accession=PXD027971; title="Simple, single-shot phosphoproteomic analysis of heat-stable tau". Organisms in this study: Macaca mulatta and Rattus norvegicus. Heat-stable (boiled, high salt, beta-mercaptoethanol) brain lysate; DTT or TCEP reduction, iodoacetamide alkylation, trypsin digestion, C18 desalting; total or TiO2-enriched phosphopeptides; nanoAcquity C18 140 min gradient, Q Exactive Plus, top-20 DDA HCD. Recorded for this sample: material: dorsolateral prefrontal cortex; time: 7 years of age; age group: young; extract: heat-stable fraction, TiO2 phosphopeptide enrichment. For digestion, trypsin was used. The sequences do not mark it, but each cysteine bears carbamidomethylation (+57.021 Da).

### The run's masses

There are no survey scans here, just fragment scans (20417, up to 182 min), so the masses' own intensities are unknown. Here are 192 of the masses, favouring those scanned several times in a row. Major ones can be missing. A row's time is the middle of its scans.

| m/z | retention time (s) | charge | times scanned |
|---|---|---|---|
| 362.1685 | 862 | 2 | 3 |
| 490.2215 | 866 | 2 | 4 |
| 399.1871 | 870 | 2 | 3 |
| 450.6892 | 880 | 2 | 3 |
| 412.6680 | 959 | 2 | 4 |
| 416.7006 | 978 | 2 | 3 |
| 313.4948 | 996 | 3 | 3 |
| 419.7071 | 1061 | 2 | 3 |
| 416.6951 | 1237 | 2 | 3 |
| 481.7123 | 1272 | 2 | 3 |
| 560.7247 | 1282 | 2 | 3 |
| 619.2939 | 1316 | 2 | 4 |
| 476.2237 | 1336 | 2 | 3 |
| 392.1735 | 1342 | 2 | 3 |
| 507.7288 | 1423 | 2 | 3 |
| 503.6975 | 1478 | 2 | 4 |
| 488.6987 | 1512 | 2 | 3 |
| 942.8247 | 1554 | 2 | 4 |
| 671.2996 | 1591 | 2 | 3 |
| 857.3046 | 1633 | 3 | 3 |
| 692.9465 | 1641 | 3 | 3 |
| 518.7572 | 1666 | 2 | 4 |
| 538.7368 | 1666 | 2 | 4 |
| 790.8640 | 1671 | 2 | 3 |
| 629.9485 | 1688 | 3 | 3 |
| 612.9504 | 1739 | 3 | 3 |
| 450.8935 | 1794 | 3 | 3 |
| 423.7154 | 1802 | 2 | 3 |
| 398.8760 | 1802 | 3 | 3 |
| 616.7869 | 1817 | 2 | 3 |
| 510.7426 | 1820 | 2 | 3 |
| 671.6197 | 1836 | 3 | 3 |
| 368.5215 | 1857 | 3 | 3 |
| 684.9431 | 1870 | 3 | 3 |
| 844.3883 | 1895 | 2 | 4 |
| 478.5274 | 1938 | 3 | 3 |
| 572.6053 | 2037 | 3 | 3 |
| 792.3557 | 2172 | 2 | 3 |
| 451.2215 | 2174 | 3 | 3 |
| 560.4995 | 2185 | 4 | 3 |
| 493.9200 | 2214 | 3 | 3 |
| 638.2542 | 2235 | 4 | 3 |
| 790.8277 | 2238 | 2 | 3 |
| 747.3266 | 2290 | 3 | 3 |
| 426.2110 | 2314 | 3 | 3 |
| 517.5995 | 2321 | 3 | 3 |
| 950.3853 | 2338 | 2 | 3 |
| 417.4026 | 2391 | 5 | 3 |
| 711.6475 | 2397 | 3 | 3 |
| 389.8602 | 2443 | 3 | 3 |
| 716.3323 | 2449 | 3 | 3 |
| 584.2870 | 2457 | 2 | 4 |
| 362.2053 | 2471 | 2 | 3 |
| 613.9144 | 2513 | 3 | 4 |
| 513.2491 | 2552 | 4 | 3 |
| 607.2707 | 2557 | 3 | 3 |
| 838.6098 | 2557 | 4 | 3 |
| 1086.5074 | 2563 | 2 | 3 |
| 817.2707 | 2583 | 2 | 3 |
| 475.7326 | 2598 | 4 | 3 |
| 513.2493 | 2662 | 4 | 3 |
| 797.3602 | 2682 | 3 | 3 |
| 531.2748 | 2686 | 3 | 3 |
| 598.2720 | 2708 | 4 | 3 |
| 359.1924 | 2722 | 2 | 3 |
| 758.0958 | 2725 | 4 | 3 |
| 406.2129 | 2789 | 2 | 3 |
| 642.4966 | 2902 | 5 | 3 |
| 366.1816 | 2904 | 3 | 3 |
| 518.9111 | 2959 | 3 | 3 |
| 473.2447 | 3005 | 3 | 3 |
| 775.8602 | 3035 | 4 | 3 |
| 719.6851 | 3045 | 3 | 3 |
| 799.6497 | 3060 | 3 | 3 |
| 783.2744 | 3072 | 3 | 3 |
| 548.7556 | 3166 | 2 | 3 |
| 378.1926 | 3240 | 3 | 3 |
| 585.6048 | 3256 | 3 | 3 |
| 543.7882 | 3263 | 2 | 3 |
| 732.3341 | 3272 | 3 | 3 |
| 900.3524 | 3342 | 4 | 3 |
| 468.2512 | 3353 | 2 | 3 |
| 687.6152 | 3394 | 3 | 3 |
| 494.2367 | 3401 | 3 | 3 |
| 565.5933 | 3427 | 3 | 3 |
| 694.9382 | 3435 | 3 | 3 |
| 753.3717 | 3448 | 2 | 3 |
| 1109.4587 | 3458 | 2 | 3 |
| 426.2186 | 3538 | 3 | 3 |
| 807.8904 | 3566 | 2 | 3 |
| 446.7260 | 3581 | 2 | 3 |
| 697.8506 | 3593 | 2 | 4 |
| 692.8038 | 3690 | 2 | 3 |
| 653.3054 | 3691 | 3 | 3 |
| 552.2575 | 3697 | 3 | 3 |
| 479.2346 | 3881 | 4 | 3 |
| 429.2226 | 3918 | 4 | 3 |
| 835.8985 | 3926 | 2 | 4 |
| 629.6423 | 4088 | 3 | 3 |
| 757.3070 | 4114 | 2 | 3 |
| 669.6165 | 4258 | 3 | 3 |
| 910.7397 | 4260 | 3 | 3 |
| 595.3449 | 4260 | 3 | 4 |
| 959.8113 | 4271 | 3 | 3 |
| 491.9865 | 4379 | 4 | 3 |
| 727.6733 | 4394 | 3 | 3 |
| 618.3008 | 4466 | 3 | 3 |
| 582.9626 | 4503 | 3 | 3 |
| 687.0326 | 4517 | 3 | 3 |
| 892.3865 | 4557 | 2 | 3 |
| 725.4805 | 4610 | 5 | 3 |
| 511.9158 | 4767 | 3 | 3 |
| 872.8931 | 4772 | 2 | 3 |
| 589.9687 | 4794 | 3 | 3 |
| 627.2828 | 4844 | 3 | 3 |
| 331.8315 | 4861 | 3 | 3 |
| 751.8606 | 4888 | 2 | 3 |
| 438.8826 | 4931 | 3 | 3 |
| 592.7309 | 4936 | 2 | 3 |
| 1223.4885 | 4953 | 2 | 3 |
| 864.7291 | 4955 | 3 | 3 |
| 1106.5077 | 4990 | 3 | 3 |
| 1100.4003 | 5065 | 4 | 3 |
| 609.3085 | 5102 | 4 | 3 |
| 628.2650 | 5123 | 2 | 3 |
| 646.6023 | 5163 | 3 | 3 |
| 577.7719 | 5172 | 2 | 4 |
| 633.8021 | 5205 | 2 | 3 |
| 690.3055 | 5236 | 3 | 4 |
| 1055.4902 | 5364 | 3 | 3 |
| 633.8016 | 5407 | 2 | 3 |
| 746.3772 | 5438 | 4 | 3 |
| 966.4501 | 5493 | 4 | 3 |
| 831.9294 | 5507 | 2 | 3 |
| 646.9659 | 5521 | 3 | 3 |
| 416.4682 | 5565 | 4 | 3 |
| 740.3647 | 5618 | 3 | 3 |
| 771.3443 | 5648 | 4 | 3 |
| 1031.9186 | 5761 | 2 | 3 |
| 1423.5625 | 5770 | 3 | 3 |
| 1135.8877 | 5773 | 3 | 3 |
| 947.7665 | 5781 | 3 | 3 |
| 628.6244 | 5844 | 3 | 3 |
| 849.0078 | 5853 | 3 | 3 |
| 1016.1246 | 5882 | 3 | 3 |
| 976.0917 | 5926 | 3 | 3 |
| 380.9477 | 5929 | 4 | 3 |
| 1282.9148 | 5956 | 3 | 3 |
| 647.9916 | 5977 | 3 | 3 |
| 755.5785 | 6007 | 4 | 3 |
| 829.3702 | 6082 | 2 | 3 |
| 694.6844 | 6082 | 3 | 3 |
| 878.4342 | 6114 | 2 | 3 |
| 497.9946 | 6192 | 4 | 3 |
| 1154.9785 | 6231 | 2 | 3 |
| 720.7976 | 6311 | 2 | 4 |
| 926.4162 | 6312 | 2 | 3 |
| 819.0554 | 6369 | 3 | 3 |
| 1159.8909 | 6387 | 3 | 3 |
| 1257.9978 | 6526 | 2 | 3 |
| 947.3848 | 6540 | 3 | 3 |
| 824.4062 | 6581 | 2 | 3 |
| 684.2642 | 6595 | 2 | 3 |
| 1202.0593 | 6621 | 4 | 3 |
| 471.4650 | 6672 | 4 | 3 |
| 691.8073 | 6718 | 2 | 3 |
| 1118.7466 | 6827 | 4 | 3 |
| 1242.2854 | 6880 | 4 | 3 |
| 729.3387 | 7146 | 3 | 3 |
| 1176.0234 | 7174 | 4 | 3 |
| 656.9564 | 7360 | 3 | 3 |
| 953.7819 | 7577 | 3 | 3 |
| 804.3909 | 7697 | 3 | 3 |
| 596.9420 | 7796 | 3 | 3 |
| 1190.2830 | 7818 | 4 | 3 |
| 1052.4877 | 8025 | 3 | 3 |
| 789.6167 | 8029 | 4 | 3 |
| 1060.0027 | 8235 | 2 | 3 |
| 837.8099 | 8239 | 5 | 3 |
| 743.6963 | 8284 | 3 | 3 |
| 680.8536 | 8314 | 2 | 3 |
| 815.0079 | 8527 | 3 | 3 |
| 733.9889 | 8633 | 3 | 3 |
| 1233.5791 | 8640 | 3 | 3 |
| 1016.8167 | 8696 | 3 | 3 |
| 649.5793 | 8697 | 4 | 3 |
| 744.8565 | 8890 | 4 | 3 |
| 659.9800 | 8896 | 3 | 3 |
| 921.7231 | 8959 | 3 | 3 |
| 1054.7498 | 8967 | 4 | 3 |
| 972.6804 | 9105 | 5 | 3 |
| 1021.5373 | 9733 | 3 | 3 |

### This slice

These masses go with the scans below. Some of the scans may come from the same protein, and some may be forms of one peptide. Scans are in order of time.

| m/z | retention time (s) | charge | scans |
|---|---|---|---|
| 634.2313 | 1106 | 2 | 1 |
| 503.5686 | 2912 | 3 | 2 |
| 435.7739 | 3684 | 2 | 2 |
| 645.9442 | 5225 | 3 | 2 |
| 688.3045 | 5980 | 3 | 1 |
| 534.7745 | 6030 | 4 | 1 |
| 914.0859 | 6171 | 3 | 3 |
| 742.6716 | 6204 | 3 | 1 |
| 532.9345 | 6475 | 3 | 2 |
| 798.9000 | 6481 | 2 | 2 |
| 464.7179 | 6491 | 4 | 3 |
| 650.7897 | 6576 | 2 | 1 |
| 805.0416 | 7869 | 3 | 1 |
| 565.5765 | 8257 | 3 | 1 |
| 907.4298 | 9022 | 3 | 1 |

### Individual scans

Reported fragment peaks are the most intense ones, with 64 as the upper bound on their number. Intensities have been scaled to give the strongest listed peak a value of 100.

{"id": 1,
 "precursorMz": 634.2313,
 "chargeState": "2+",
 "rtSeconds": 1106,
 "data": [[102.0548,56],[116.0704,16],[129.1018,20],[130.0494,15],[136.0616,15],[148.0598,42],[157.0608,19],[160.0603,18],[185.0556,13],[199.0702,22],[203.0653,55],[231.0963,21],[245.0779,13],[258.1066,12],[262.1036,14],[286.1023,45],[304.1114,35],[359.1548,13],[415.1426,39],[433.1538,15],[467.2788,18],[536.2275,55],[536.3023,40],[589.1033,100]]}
Possible identities:
1. SDTEQSEDNNE 0.99
Assigned peaks: y1+ = 148.0598, y2+ = 262.1036, b2+ = 203.0653, b3+ = 304.1114, b4+ = 433.1538, y1-H2O+ = 130.0494, y2-NH3+ = 245.0779, b2-H2O+ = 185.0556, b3-H2O+ = 286.1023, b4-H2O+ = 415.1426, internal TE = 231.0963, internal EQ = 258.1066, internal TEQ = 359.1548, imm(E) = 102.0548

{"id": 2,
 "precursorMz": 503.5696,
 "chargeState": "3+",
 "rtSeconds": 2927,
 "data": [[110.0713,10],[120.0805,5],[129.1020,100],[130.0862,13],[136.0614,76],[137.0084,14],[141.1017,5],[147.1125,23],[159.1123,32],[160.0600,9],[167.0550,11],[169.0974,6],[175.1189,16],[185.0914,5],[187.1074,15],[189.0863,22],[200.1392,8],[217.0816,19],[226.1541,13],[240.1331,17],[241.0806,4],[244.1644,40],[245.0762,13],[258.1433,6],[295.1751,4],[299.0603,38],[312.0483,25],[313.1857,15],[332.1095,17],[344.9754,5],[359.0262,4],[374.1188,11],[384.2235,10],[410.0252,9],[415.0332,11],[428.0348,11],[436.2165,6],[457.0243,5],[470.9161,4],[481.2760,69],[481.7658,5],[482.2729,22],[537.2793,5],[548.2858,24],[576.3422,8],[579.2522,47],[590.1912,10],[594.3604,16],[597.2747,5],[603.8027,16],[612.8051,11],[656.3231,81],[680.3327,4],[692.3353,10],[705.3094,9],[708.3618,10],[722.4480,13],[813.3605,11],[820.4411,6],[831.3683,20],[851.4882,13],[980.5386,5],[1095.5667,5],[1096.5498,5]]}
Possible identities:
1. VSEDEEKLPAS(ph)PK 0.99
Assigned peaks: y1+ = 147.1125, y2+ = 244.1644, y5+ = 579.2522, y6+ = 692.3353, y10++ = 597.2747, y12++ = 705.3094, b2+ = 187.1074, y1-H2O+ = 129.1020, y1-NH3+ = 130.0862, y2-H2O+ = 226.1541, y3-H3PO4+ = 313.1857, y4-H3PO4+ = 384.2235, y5-H3PO4+ = 481.2760, y6-H3PO4+ = 594.3604, y7-H3PO4+ = 722.4480, y8-H3PO4+ = 851.4882, y9-H3PO4+ = 980.5386, y10-H3PO4+ = 1095.5667, y10-H3PO4++ = 548.2858, y11-H3PO4++ = 612.8051, y12-H3PO4++ = 656.3231, b2-H2O+ = 169.0974, a2+ = 159.1123, internal SE-CO = 189.0863, internal SE = 217.0816, internal EK-H2O = 240.1331, internal ED = 245.0762, internal EK = 258.1433, internal SED = 332.1095, internal EDE = 374.1188

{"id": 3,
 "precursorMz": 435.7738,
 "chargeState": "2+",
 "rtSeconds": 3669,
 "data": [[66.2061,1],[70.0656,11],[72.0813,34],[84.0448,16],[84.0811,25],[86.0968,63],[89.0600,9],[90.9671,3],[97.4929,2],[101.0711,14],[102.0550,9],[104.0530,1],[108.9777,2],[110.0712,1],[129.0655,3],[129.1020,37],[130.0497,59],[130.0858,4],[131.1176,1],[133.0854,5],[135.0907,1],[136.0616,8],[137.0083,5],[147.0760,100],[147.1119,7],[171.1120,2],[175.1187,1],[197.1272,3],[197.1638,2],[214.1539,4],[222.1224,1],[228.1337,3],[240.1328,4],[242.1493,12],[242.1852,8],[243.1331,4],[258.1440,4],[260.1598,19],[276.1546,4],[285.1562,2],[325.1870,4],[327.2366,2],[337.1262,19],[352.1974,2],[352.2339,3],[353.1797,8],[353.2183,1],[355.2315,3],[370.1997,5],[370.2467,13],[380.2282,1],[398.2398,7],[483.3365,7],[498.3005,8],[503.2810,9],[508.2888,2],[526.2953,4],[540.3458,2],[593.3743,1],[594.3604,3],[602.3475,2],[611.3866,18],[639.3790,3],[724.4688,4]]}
Possible identities:
1. LKQIGALQ 0.98
Assigned peaks: y1+ = 147.0760, y2+ = 260.1598, b2+ = 242.1852, b3+ = 370.2467, b5+ = 540.3458, b6+ = 611.3866, b7+ = 724.4688, y1-H2O+ = 129.0655, y1-NH3+ = 130.0497, y2-H2O+ = 242.1493, y2-NH3+ = 243.1331, b3-H2O+ = 352.2339, b3-NH3+ = 353.2183, b6-H2O+ = 593.3743, b6-NH3+ = 594.3604, internal IG = 171.1120, internal IGAL = 355.2315, imm(Q-NH3) = 84.0448, imm(K-NH3) = 84.0811, imm(L/I) = 86.0968, imm(Q) = 101.0711

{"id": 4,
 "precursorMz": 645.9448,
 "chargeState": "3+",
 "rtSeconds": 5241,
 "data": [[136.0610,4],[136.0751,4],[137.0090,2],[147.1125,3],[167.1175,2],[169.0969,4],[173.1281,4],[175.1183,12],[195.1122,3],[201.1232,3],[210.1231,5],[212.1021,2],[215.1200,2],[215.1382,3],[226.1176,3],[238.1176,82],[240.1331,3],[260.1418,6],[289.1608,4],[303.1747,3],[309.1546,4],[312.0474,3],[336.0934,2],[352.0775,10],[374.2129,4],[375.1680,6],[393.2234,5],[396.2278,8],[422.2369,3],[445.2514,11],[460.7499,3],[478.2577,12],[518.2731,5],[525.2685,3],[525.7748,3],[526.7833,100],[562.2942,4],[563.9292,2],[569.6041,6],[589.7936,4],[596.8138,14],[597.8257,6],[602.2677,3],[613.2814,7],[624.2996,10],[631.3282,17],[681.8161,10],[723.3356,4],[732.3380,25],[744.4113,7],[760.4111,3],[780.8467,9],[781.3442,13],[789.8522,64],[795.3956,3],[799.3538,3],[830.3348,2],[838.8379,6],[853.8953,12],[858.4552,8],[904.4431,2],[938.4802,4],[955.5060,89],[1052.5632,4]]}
Possible identities:
1. MKDTDS(ph)EEEIREAFR 0.98
Assigned peaks: y1+ = 175.1183, y3+ = 393.2234, y6++ = 396.2278, y7++ = 460.7499, y8++ = 525.2685, y9++ = 589.7936, y13++ = 838.8379, b2+ = 260.1418, b3+ = 375.1680, y10-H3PO4++ = 624.2996, y11-H3PO4++ = 681.8161, y12-H3PO4++ = 732.3380, y13-H3PO4++ = 789.8522, y13-NH3++ = 830.3348, y14-H3PO4++ = 853.8953, precursor-H3PO4+++ = 613.2814, y8++ M+1 = 525.7748

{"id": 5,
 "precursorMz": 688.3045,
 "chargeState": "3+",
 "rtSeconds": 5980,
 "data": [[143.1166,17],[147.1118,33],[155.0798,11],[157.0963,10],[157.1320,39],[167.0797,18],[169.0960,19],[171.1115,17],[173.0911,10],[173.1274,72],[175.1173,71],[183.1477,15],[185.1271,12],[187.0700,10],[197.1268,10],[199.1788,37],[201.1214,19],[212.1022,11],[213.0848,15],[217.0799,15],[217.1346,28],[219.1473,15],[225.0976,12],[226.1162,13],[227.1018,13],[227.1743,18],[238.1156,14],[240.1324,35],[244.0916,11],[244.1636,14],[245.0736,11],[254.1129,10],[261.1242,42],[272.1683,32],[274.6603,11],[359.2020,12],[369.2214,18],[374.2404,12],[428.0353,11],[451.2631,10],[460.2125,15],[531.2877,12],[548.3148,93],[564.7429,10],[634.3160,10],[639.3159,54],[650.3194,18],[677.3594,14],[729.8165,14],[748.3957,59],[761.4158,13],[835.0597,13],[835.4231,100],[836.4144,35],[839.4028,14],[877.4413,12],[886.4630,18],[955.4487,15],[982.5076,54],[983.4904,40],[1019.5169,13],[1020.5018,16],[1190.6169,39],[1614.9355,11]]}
Possible identities:
1. HSKS(ph)IDEGM(ox)FSAEPYLR 0.90
2. HS(ph)KSIDEGM(ox)FSAEPYLR 0.10
Assigned peaks under the best match: y1+ = 175.1173, y3+ = 451.2631, y4+ = 548.3148, y4++ = 274.6603, y5+ = 677.3594, y6+ = 748.3957, y7+ = 835.4231, y8+ = 982.5076, b2+ = 225.0976, y4-NH3+ = 531.2877, b6-H3PO4+ = 650.3194

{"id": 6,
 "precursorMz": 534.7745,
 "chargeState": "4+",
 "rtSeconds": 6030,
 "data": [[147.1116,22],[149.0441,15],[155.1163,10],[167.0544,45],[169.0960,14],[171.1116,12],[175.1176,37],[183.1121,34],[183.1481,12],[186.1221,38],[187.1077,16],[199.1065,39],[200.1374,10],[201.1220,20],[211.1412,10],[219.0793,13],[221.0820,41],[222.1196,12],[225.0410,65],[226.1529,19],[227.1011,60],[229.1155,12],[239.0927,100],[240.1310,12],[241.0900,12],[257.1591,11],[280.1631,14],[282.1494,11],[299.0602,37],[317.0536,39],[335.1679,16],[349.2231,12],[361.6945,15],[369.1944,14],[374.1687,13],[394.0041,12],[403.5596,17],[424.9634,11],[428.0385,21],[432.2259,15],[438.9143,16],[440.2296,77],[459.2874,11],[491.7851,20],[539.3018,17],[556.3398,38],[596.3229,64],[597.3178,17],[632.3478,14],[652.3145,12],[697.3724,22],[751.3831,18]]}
Possible identities:
1. GKAPVHFVEPLS(ph)PTGVAGHR 0.90
Assigned peaks: y1+ = 175.1176, y3+ = 369.1944, y4+ = 440.2296, y5+ = 539.3018, y6+ = 596.3229, y7+ = 697.3724, b2+ = 186.1221, b3+ = 257.1591, y9-H3PO4++ = 432.2259, b2-NH3+ = 169.0960, b3-NH3+ = 240.1310

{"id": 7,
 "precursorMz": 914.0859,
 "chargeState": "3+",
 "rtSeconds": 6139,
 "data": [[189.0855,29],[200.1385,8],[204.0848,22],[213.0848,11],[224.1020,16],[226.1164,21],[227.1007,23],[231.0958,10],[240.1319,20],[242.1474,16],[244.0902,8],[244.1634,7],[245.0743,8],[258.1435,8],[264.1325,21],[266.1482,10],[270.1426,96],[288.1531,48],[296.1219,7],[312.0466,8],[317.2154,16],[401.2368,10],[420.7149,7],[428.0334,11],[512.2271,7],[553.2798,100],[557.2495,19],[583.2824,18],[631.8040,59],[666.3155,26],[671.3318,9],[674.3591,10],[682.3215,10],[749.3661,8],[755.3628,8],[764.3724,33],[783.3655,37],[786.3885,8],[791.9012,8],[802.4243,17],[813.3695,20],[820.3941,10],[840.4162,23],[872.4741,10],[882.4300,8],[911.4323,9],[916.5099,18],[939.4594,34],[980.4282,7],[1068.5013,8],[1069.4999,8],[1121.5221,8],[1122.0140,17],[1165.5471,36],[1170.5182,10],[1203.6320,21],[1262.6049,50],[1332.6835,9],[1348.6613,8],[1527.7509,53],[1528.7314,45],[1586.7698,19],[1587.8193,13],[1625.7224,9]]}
Possible identities:
1. TSVLGGGEDGIEPVS(ph)PPEGVTEPGHSR 0.99
Assigned peaks: y5+ = 553.2798, y6+ = 682.3215, y7+ = 783.3655, y8+ = 882.4300, y9+ = 939.4594, y10+ = 1068.5013, y11+ = 1165.5471, y11++ = 583.2824, y12+ = 1262.6049, y12++ = 631.8040, y15+ = 1625.7224, y15++ = 813.3695, b2+ = 189.0855, b3+ = 288.1531, b4+ = 401.2368, y13-H3PO4++ = 666.3155, y15-H3PO4+ = 1527.7509, y15-H3PO4++ = 764.3724, y23-H3PO4++ = 1121.5221, b3-H2O+ = 270.1426, internal TE-H2O = 213.0848, internal EP = 227.1007, internal TE = 231.0958, internal GVT-H2O = 240.1319, internal GGE = 244.0902, internal ED = 245.0743, internal GVT = 258.1435, y10+ M+1 = 1069.4999, y23-H3PO4++ M+1 = 1122.0140

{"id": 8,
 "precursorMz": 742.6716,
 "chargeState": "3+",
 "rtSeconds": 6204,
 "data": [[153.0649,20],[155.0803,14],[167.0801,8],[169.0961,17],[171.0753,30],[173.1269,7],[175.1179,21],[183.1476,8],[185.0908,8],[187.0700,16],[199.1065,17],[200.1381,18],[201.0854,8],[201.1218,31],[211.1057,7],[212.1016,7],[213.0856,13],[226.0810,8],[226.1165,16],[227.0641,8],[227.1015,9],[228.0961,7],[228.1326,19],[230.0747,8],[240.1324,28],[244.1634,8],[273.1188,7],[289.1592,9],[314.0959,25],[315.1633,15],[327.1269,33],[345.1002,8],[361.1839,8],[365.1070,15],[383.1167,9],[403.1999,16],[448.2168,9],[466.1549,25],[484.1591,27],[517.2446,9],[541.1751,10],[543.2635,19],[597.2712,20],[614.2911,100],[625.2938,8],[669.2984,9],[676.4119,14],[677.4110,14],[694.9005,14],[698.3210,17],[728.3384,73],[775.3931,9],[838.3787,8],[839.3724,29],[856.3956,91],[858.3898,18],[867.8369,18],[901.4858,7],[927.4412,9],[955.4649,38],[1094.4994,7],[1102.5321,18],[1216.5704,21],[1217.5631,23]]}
Possible identities: no reliable match

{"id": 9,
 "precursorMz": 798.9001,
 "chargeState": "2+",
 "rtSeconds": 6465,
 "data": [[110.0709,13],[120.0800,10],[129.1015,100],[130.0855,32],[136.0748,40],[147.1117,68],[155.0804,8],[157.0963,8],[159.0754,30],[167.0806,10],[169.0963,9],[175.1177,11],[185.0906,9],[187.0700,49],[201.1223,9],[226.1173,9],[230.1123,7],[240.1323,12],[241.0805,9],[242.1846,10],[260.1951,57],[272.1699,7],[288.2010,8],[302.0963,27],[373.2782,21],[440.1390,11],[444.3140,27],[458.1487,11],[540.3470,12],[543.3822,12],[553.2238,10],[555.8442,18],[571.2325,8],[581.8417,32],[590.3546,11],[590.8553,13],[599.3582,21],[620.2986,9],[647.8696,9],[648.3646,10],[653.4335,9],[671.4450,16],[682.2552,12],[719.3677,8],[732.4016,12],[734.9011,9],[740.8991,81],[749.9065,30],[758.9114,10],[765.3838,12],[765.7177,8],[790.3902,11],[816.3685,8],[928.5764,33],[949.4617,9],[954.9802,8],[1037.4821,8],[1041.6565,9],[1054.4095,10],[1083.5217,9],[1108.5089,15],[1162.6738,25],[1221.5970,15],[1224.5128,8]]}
Possible identities:
1. DADSS(ph)IEKQVALLK 0.95
2. DADS(ph)SIEKQVALLK 0.05
Assigned peaks under the best match: y1+ = 147.1117, y2+ = 260.1951, y3+ = 373.2782, y4+ = 444.3140, y5+ = 543.3822, y6+ = 671.4450, y8+ = 928.5764, y9+ = 1041.6565, b2+ = 187.0700, b3+ = 302.0963, b9+ = 1054.4095, b11+ = 1224.5128, y1-H2O+ = 129.1015, y1-NH3+ = 130.0855, y2-H2O+ = 242.1846, y10-H3PO4++ = 555.8442, y11-H3PO4++ = 599.3582, b5-H3PO4+ = 458.1487, b6-H3PO4+ = 571.2325, a2+ = 159.0754, precursor-H3PO4++ = 749.9065

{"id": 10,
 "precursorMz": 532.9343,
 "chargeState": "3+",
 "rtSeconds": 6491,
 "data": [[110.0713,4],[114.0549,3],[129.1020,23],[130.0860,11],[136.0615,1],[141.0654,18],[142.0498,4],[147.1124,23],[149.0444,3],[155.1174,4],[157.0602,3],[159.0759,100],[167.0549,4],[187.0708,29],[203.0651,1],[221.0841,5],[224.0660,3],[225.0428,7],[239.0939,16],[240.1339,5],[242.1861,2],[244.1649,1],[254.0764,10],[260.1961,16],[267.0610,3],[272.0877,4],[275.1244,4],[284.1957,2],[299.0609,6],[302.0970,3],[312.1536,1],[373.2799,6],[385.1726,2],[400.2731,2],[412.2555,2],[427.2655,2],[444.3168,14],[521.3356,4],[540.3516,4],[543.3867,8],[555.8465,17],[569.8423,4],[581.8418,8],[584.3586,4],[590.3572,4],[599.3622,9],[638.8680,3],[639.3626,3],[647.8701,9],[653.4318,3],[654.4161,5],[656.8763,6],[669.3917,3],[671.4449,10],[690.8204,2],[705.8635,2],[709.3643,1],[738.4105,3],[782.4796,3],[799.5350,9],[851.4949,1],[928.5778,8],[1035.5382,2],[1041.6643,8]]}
The same neutral mass as scan 9, at another charge and at about the same time. Recurring here: that scan's y1+, y2+, y3+, y4+, y5+, y6+, y8+ and y9+.
Possible identities:
1. DADSS(ph)IEKQVALLK 0.75
2. DADS(ph)SIEKQVALLK 0.20
Assigned peaks under the best match: y1+ = 147.1124, y2+ = 260.1961, y3+ = 373.2799, y4+ = 444.3168, y5+ = 543.3867, y6+ = 671.4449, y7+ = 799.5350, y7++ = 400.2731, y8+ = 928.5778, y9+ = 1041.6643, y9++ = 521.3356, y12++ = 705.8635, b2+ = 187.0708, b3+ = 302.0970, y1-H2O+ = 129.1020, y1-NH3+ = 130.0860, y2-H2O+ = 242.1861, y6-NH3+ = 654.4161, y10-H3PO4++ = 555.8465, y11-H3PO4++ = 599.3622, y12-H3PO4++ = 656.8763, a2+ = 159.0759, internal DS = 203.0651, internal VAL = 284.1957, internal QVAL = 412.2555, internal KQVA = 427.2655

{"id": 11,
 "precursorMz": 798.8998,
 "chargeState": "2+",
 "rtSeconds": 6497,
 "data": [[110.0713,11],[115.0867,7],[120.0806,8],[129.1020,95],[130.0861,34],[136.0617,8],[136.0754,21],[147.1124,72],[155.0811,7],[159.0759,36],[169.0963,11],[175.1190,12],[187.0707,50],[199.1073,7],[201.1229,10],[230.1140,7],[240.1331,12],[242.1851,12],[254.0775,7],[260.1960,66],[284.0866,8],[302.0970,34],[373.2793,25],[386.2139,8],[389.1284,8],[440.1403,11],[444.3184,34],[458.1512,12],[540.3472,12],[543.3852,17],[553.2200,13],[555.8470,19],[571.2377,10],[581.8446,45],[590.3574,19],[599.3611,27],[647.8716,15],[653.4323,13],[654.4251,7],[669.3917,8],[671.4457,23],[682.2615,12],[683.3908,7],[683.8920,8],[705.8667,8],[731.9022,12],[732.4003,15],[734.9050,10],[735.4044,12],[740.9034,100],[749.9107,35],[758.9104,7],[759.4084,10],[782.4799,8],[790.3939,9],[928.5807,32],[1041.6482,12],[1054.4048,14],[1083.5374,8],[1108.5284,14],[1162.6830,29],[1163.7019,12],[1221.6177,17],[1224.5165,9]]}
Same precursor as scan 9. The peaks in common include that scan's b11+, y1+, y2+, y3+, y4+, y5+, y6+ and y8+.
Possible identities:
1. DADSS(ph)IEKQVALLK 0.98
Assigned peaks: y1+ = 147.1124, y2+ = 260.1960, y3+ = 373.2793, y4+ = 444.3184, y5+ = 543.3852, y6+ = 671.4457, y8+ = 928.5807, y12++ = 705.8667, b2+ = 187.0707, b3+ = 302.0970, b4+ = 389.1284, b9+ = 1054.4048, b11+ = 1224.5165, y1-H2O+ = 129.1020, y1-NH3+ = 130.0861, y2-H2O+ = 242.1851, y10-H3PO4++ = 555.8470, y11-H3PO4++ = 599.3611, b3-H2O+ = 284.0866, b5-H3PO4+ = 458.1512, b6-H3PO4+ = 571.2377, a2+ = 159.0759, precursor-H3PO4++ = 749.9107

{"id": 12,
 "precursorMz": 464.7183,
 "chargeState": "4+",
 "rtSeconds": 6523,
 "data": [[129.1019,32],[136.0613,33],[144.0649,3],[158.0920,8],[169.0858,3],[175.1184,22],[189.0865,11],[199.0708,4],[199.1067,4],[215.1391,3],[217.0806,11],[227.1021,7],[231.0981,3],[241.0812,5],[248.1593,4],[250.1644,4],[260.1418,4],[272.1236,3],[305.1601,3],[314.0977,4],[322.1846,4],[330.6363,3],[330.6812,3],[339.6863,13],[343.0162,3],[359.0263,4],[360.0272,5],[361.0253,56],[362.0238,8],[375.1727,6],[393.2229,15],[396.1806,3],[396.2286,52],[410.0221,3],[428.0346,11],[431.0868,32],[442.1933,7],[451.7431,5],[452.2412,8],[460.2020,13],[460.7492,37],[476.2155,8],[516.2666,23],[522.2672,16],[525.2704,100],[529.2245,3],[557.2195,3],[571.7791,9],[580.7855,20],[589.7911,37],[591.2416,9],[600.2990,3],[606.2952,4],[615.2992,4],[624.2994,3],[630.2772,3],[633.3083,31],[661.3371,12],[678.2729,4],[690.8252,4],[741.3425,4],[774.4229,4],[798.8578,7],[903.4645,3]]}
Compared with scan 4, this peptide measures about 79.97 Da lighter. The peaks in common include that scan's b2+, b3+, y1+, y3+, y6++, y7++, y8++ and y9++. Shifted by that mass, divided by the ion's charge: scan 4's y13++ to 798.8578.
Possible identities:
1. MKDTDSEEEIREAFR 0.99
Assigned peaks: y1+ = 175.1184, y2+ = 322.1846, y3+ = 393.2229, y4+ = 522.2672, y5++ = 339.6863, y6++ = 396.2286, y7++ = 460.7492, y8++ = 525.2704, y9++ = 589.7911, y10++ = 633.3083, y11++ = 690.8252, y12++ = 741.3425, y13++ = 798.8578, b2+ = 260.1418, b3+ = 375.1727, b4+ = 476.2155, b5+ = 591.2416, b6+ = 678.2729, y1-NH3+ = 158.0920, y2-NH3+ = 305.1601, y5-NH3+ = 661.3371, y5-H2O++ = 330.6812, y6-NH3+ = 774.4229, y7-NH3+ = 903.4645, y7-H2O++ = 451.7431, y8-H2O++ = 516.2666, y9-H2O++ = 580.7855, y10-H2O++ = 624.2994, b6-H2O++ = 330.6363, internal DT-CO = 189.0865, internal DT-H2O = 199.0708, internal DT = 217.0806, internal KDTD = 460.2020

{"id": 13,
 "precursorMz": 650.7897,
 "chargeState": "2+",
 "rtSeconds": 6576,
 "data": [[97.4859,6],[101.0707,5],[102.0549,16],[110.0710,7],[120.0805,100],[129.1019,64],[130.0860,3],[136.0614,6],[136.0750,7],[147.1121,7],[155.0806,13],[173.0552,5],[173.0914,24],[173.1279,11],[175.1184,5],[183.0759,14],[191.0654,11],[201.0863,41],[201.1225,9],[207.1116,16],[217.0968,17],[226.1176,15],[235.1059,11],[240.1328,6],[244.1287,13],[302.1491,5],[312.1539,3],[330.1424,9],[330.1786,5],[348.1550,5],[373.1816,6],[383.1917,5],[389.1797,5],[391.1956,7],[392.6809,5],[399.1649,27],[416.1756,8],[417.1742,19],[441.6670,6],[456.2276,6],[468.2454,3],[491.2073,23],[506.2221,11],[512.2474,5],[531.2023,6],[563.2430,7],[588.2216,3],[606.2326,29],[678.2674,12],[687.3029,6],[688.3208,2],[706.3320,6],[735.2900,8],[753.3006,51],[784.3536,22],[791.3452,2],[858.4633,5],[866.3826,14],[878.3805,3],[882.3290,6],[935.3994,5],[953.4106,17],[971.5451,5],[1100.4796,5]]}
Possible identities:
1. EAFSLFDKDGDG 0.99
Assigned peaks: y2+ = 191.0654, y5+ = 491.2073, y6+ = 606.2326, y7+ = 753.3006, y8+ = 866.3826, y9+ = 953.4106, y10+ = 1100.4796, b2+ = 201.0863, b3+ = 348.1550, y2-H2O+ = 173.0552, y6-H2O+ = 588.2216, y7-H2O+ = 735.2900, y9-H2O+ = 935.3994, b2-H2O+ = 183.0759, b3-H2O+ = 330.1424, b4-H2O+ = 417.1742, a1+ = 102.0549, a2+ = 173.0914, internal SL-CO = 173.1279, internal SL = 201.1225, internal FS-CO = 207.1116, internal FS-H2O = 217.0968, internal FS = 235.1059, internal DK = 244.1287, internal FDK = 391.1956, internal DKDG = 416.1756, internal FDKD = 506.2221, imm(F) = 120.0805

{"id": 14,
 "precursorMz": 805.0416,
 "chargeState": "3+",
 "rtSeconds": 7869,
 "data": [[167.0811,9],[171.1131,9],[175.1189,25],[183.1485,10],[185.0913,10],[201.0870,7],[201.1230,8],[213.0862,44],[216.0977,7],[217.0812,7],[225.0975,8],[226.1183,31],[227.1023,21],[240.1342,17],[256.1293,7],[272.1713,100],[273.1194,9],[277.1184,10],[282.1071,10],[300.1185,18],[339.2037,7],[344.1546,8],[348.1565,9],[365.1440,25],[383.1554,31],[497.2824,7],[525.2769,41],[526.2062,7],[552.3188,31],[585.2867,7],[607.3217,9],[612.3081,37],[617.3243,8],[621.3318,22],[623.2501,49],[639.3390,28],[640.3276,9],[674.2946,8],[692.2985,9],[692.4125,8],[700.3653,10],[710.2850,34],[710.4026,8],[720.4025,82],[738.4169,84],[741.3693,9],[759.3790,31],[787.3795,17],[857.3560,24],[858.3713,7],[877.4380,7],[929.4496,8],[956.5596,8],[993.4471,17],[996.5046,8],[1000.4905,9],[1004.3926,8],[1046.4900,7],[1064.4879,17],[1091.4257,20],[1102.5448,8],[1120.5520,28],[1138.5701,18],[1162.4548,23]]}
Possible identities:
1. HSTLLSVPDSTLASM(ox)FSPSS(ph)PR 0.90
2. HSTLLSVPDSTLASM(ox)FSPS(ph)SPR 0.10
Assigned peaks under the best match: y1+ = 175.1189, y2+ = 272.1713, y4+ = 526.2062, y5+ = 623.2501, y6+ = 710.2850, y7+ = 857.3560, y8+ = 1004.3926, y9+ = 1091.4257, y10+ = 1162.4548, b2+ = 225.0975, b5+ = 552.3188, b6+ = 639.3390, b7+ = 738.4169, b11+ = 1138.5701, y5-H3PO4+ = 525.2769, y6-H3PO4+ = 612.3081, y7-H3PO4+ = 759.3790, y9-H3PO4+ = 993.4471, y10-H3PO4+ = 1064.4879, b6-H2O+ = 621.3318, b7-H2O+ = 720.4025, b11-H2O+ = 1120.5520, b12-H2O++ = 617.3243, internal SP-H2O = 167.0811, internal SP = 185.0913, internal LS = 201.1230, internal PD = 213.0862, internal PDS-H2O = 282.1071, internal PDS = 300.1185, internal PDSTLA = 585.2867

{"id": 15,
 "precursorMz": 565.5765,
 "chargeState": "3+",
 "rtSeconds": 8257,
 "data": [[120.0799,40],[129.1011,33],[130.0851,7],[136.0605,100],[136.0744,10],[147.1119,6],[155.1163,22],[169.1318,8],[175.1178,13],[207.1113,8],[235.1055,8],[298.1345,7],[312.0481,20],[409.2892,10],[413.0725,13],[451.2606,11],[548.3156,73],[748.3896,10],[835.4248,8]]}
Against scan 5, the neutral mass is about 368.18 Da lighter. Recurring here: scan 5's y1+, y3+, y4+, y6+ and y7+.
Possible identities:
1. S(ph)IDEGMFSAEPYLR 0.85
2. something else 0.15
Assigned peaks: y1+ = 175.1178, y3+ = 451.2606, y4+ = 548.3156, y6+ = 748.3896, y7+ = 835.4248, b3-H3PO4+ = 298.1345, internal FS-CO = 207.1113, internal FS = 235.1055, imm(F) = 120.0799, imm(Y) = 136.0744

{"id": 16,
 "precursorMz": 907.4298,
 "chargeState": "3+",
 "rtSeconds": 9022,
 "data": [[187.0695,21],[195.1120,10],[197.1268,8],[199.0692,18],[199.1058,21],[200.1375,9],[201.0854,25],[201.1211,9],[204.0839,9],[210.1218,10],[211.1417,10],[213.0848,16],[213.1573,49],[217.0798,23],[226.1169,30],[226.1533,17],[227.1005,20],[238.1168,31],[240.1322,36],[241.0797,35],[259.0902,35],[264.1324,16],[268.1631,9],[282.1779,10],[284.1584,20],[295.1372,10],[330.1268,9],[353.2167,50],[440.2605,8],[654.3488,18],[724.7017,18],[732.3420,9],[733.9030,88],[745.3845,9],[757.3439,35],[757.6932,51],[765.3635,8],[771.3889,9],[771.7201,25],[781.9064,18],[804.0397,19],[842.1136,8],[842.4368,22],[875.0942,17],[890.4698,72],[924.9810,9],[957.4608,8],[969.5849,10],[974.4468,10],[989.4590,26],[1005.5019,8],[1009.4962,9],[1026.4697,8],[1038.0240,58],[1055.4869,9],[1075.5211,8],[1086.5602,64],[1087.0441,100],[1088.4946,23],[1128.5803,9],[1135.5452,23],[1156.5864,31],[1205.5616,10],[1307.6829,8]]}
Possible identities:
1. LVGT(ph)PPES(ph)PSEPREDVLGFLPAPR 0.90
Assigned peaks: y4+ = 440.2605, y9+ = 969.5849, y13++ = 733.9030, y16++ = 890.4698, y20++ = 1135.5452, b2+ = 213.1573, y17-H3PO4++ = 924.9810, y19-H3PO4++ = 1038.0240, y20-H3PO4++ = 1086.5602, y22-H3PO4++ = 1205.5616, b4-H3PO4+ = 353.2167, internal LPA = 282.1779

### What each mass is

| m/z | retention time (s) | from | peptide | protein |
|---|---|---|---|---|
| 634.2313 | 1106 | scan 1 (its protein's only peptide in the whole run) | SDTEQSEDNNE | ANK2 (rests on one peptide) |
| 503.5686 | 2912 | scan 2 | VSEDEEKLPAS(ph)PK | MICAL3 |
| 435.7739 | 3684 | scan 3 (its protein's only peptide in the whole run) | LKQIGALQ | GLRX (rests on one peptide) |
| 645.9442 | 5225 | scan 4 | MKDTDS(ph)EEEIREAFR | Calm1 (or a close relative) |
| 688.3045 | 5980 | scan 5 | HSKS(ph)IDEGM(ox)FSAEPYLR (site uncertain) | SHANK1 |
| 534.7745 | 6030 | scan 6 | GKAPVHFVEPLS(ph)PTGVAGHR | CAMSAP1 |
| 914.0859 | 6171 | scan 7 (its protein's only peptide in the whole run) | TSVLGGGEDGIEPVS(ph)PPEGVTEPGHSR | NCOR2 (rests on one peptide) |
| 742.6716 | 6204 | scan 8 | unknown | - |
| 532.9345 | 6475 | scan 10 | DADSS(ph)IEKQVALLK (site uncertain) | Tac1 |
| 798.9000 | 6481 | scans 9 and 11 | DADSS(ph)IEKQVALLK | Tac1 |
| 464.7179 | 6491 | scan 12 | MKDTDSEEEIREAFR | Calm1 (or a close relative) |
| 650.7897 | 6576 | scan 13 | EAFSLFDKDGDG | Calm1 (or a close relative) |
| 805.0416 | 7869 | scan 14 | HSTLLSVPDSTLASM(ox)FSPSS(ph)PR (site uncertain) | BTB/POZ domain-containing protein KCTD8 (G7MSU3) |
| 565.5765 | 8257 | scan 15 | S(ph)IDEGMFSAEPYLR | SHANK1 |
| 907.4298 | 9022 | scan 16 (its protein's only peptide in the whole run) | LVGT(ph)PPES(ph)PSEPREDVLGFLPAPR | PALM3 (rests on one peptide) |

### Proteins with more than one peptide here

- Scans 4, 12 and 13: 2 peptides of Calmodulin-1 (Calm1, P0DP29, Rattus norvegicus). These scans cover residues 15-26 and 77-91 of its 149 residues. Each could also come from a close relative.
- Scans 5 and 15: 2 peptides of SH3 and multiple ankyrin repeat domains protein 1 (SHANK1, F7HHF0). These scans cover residues 1286-1302 of its 2163 residues.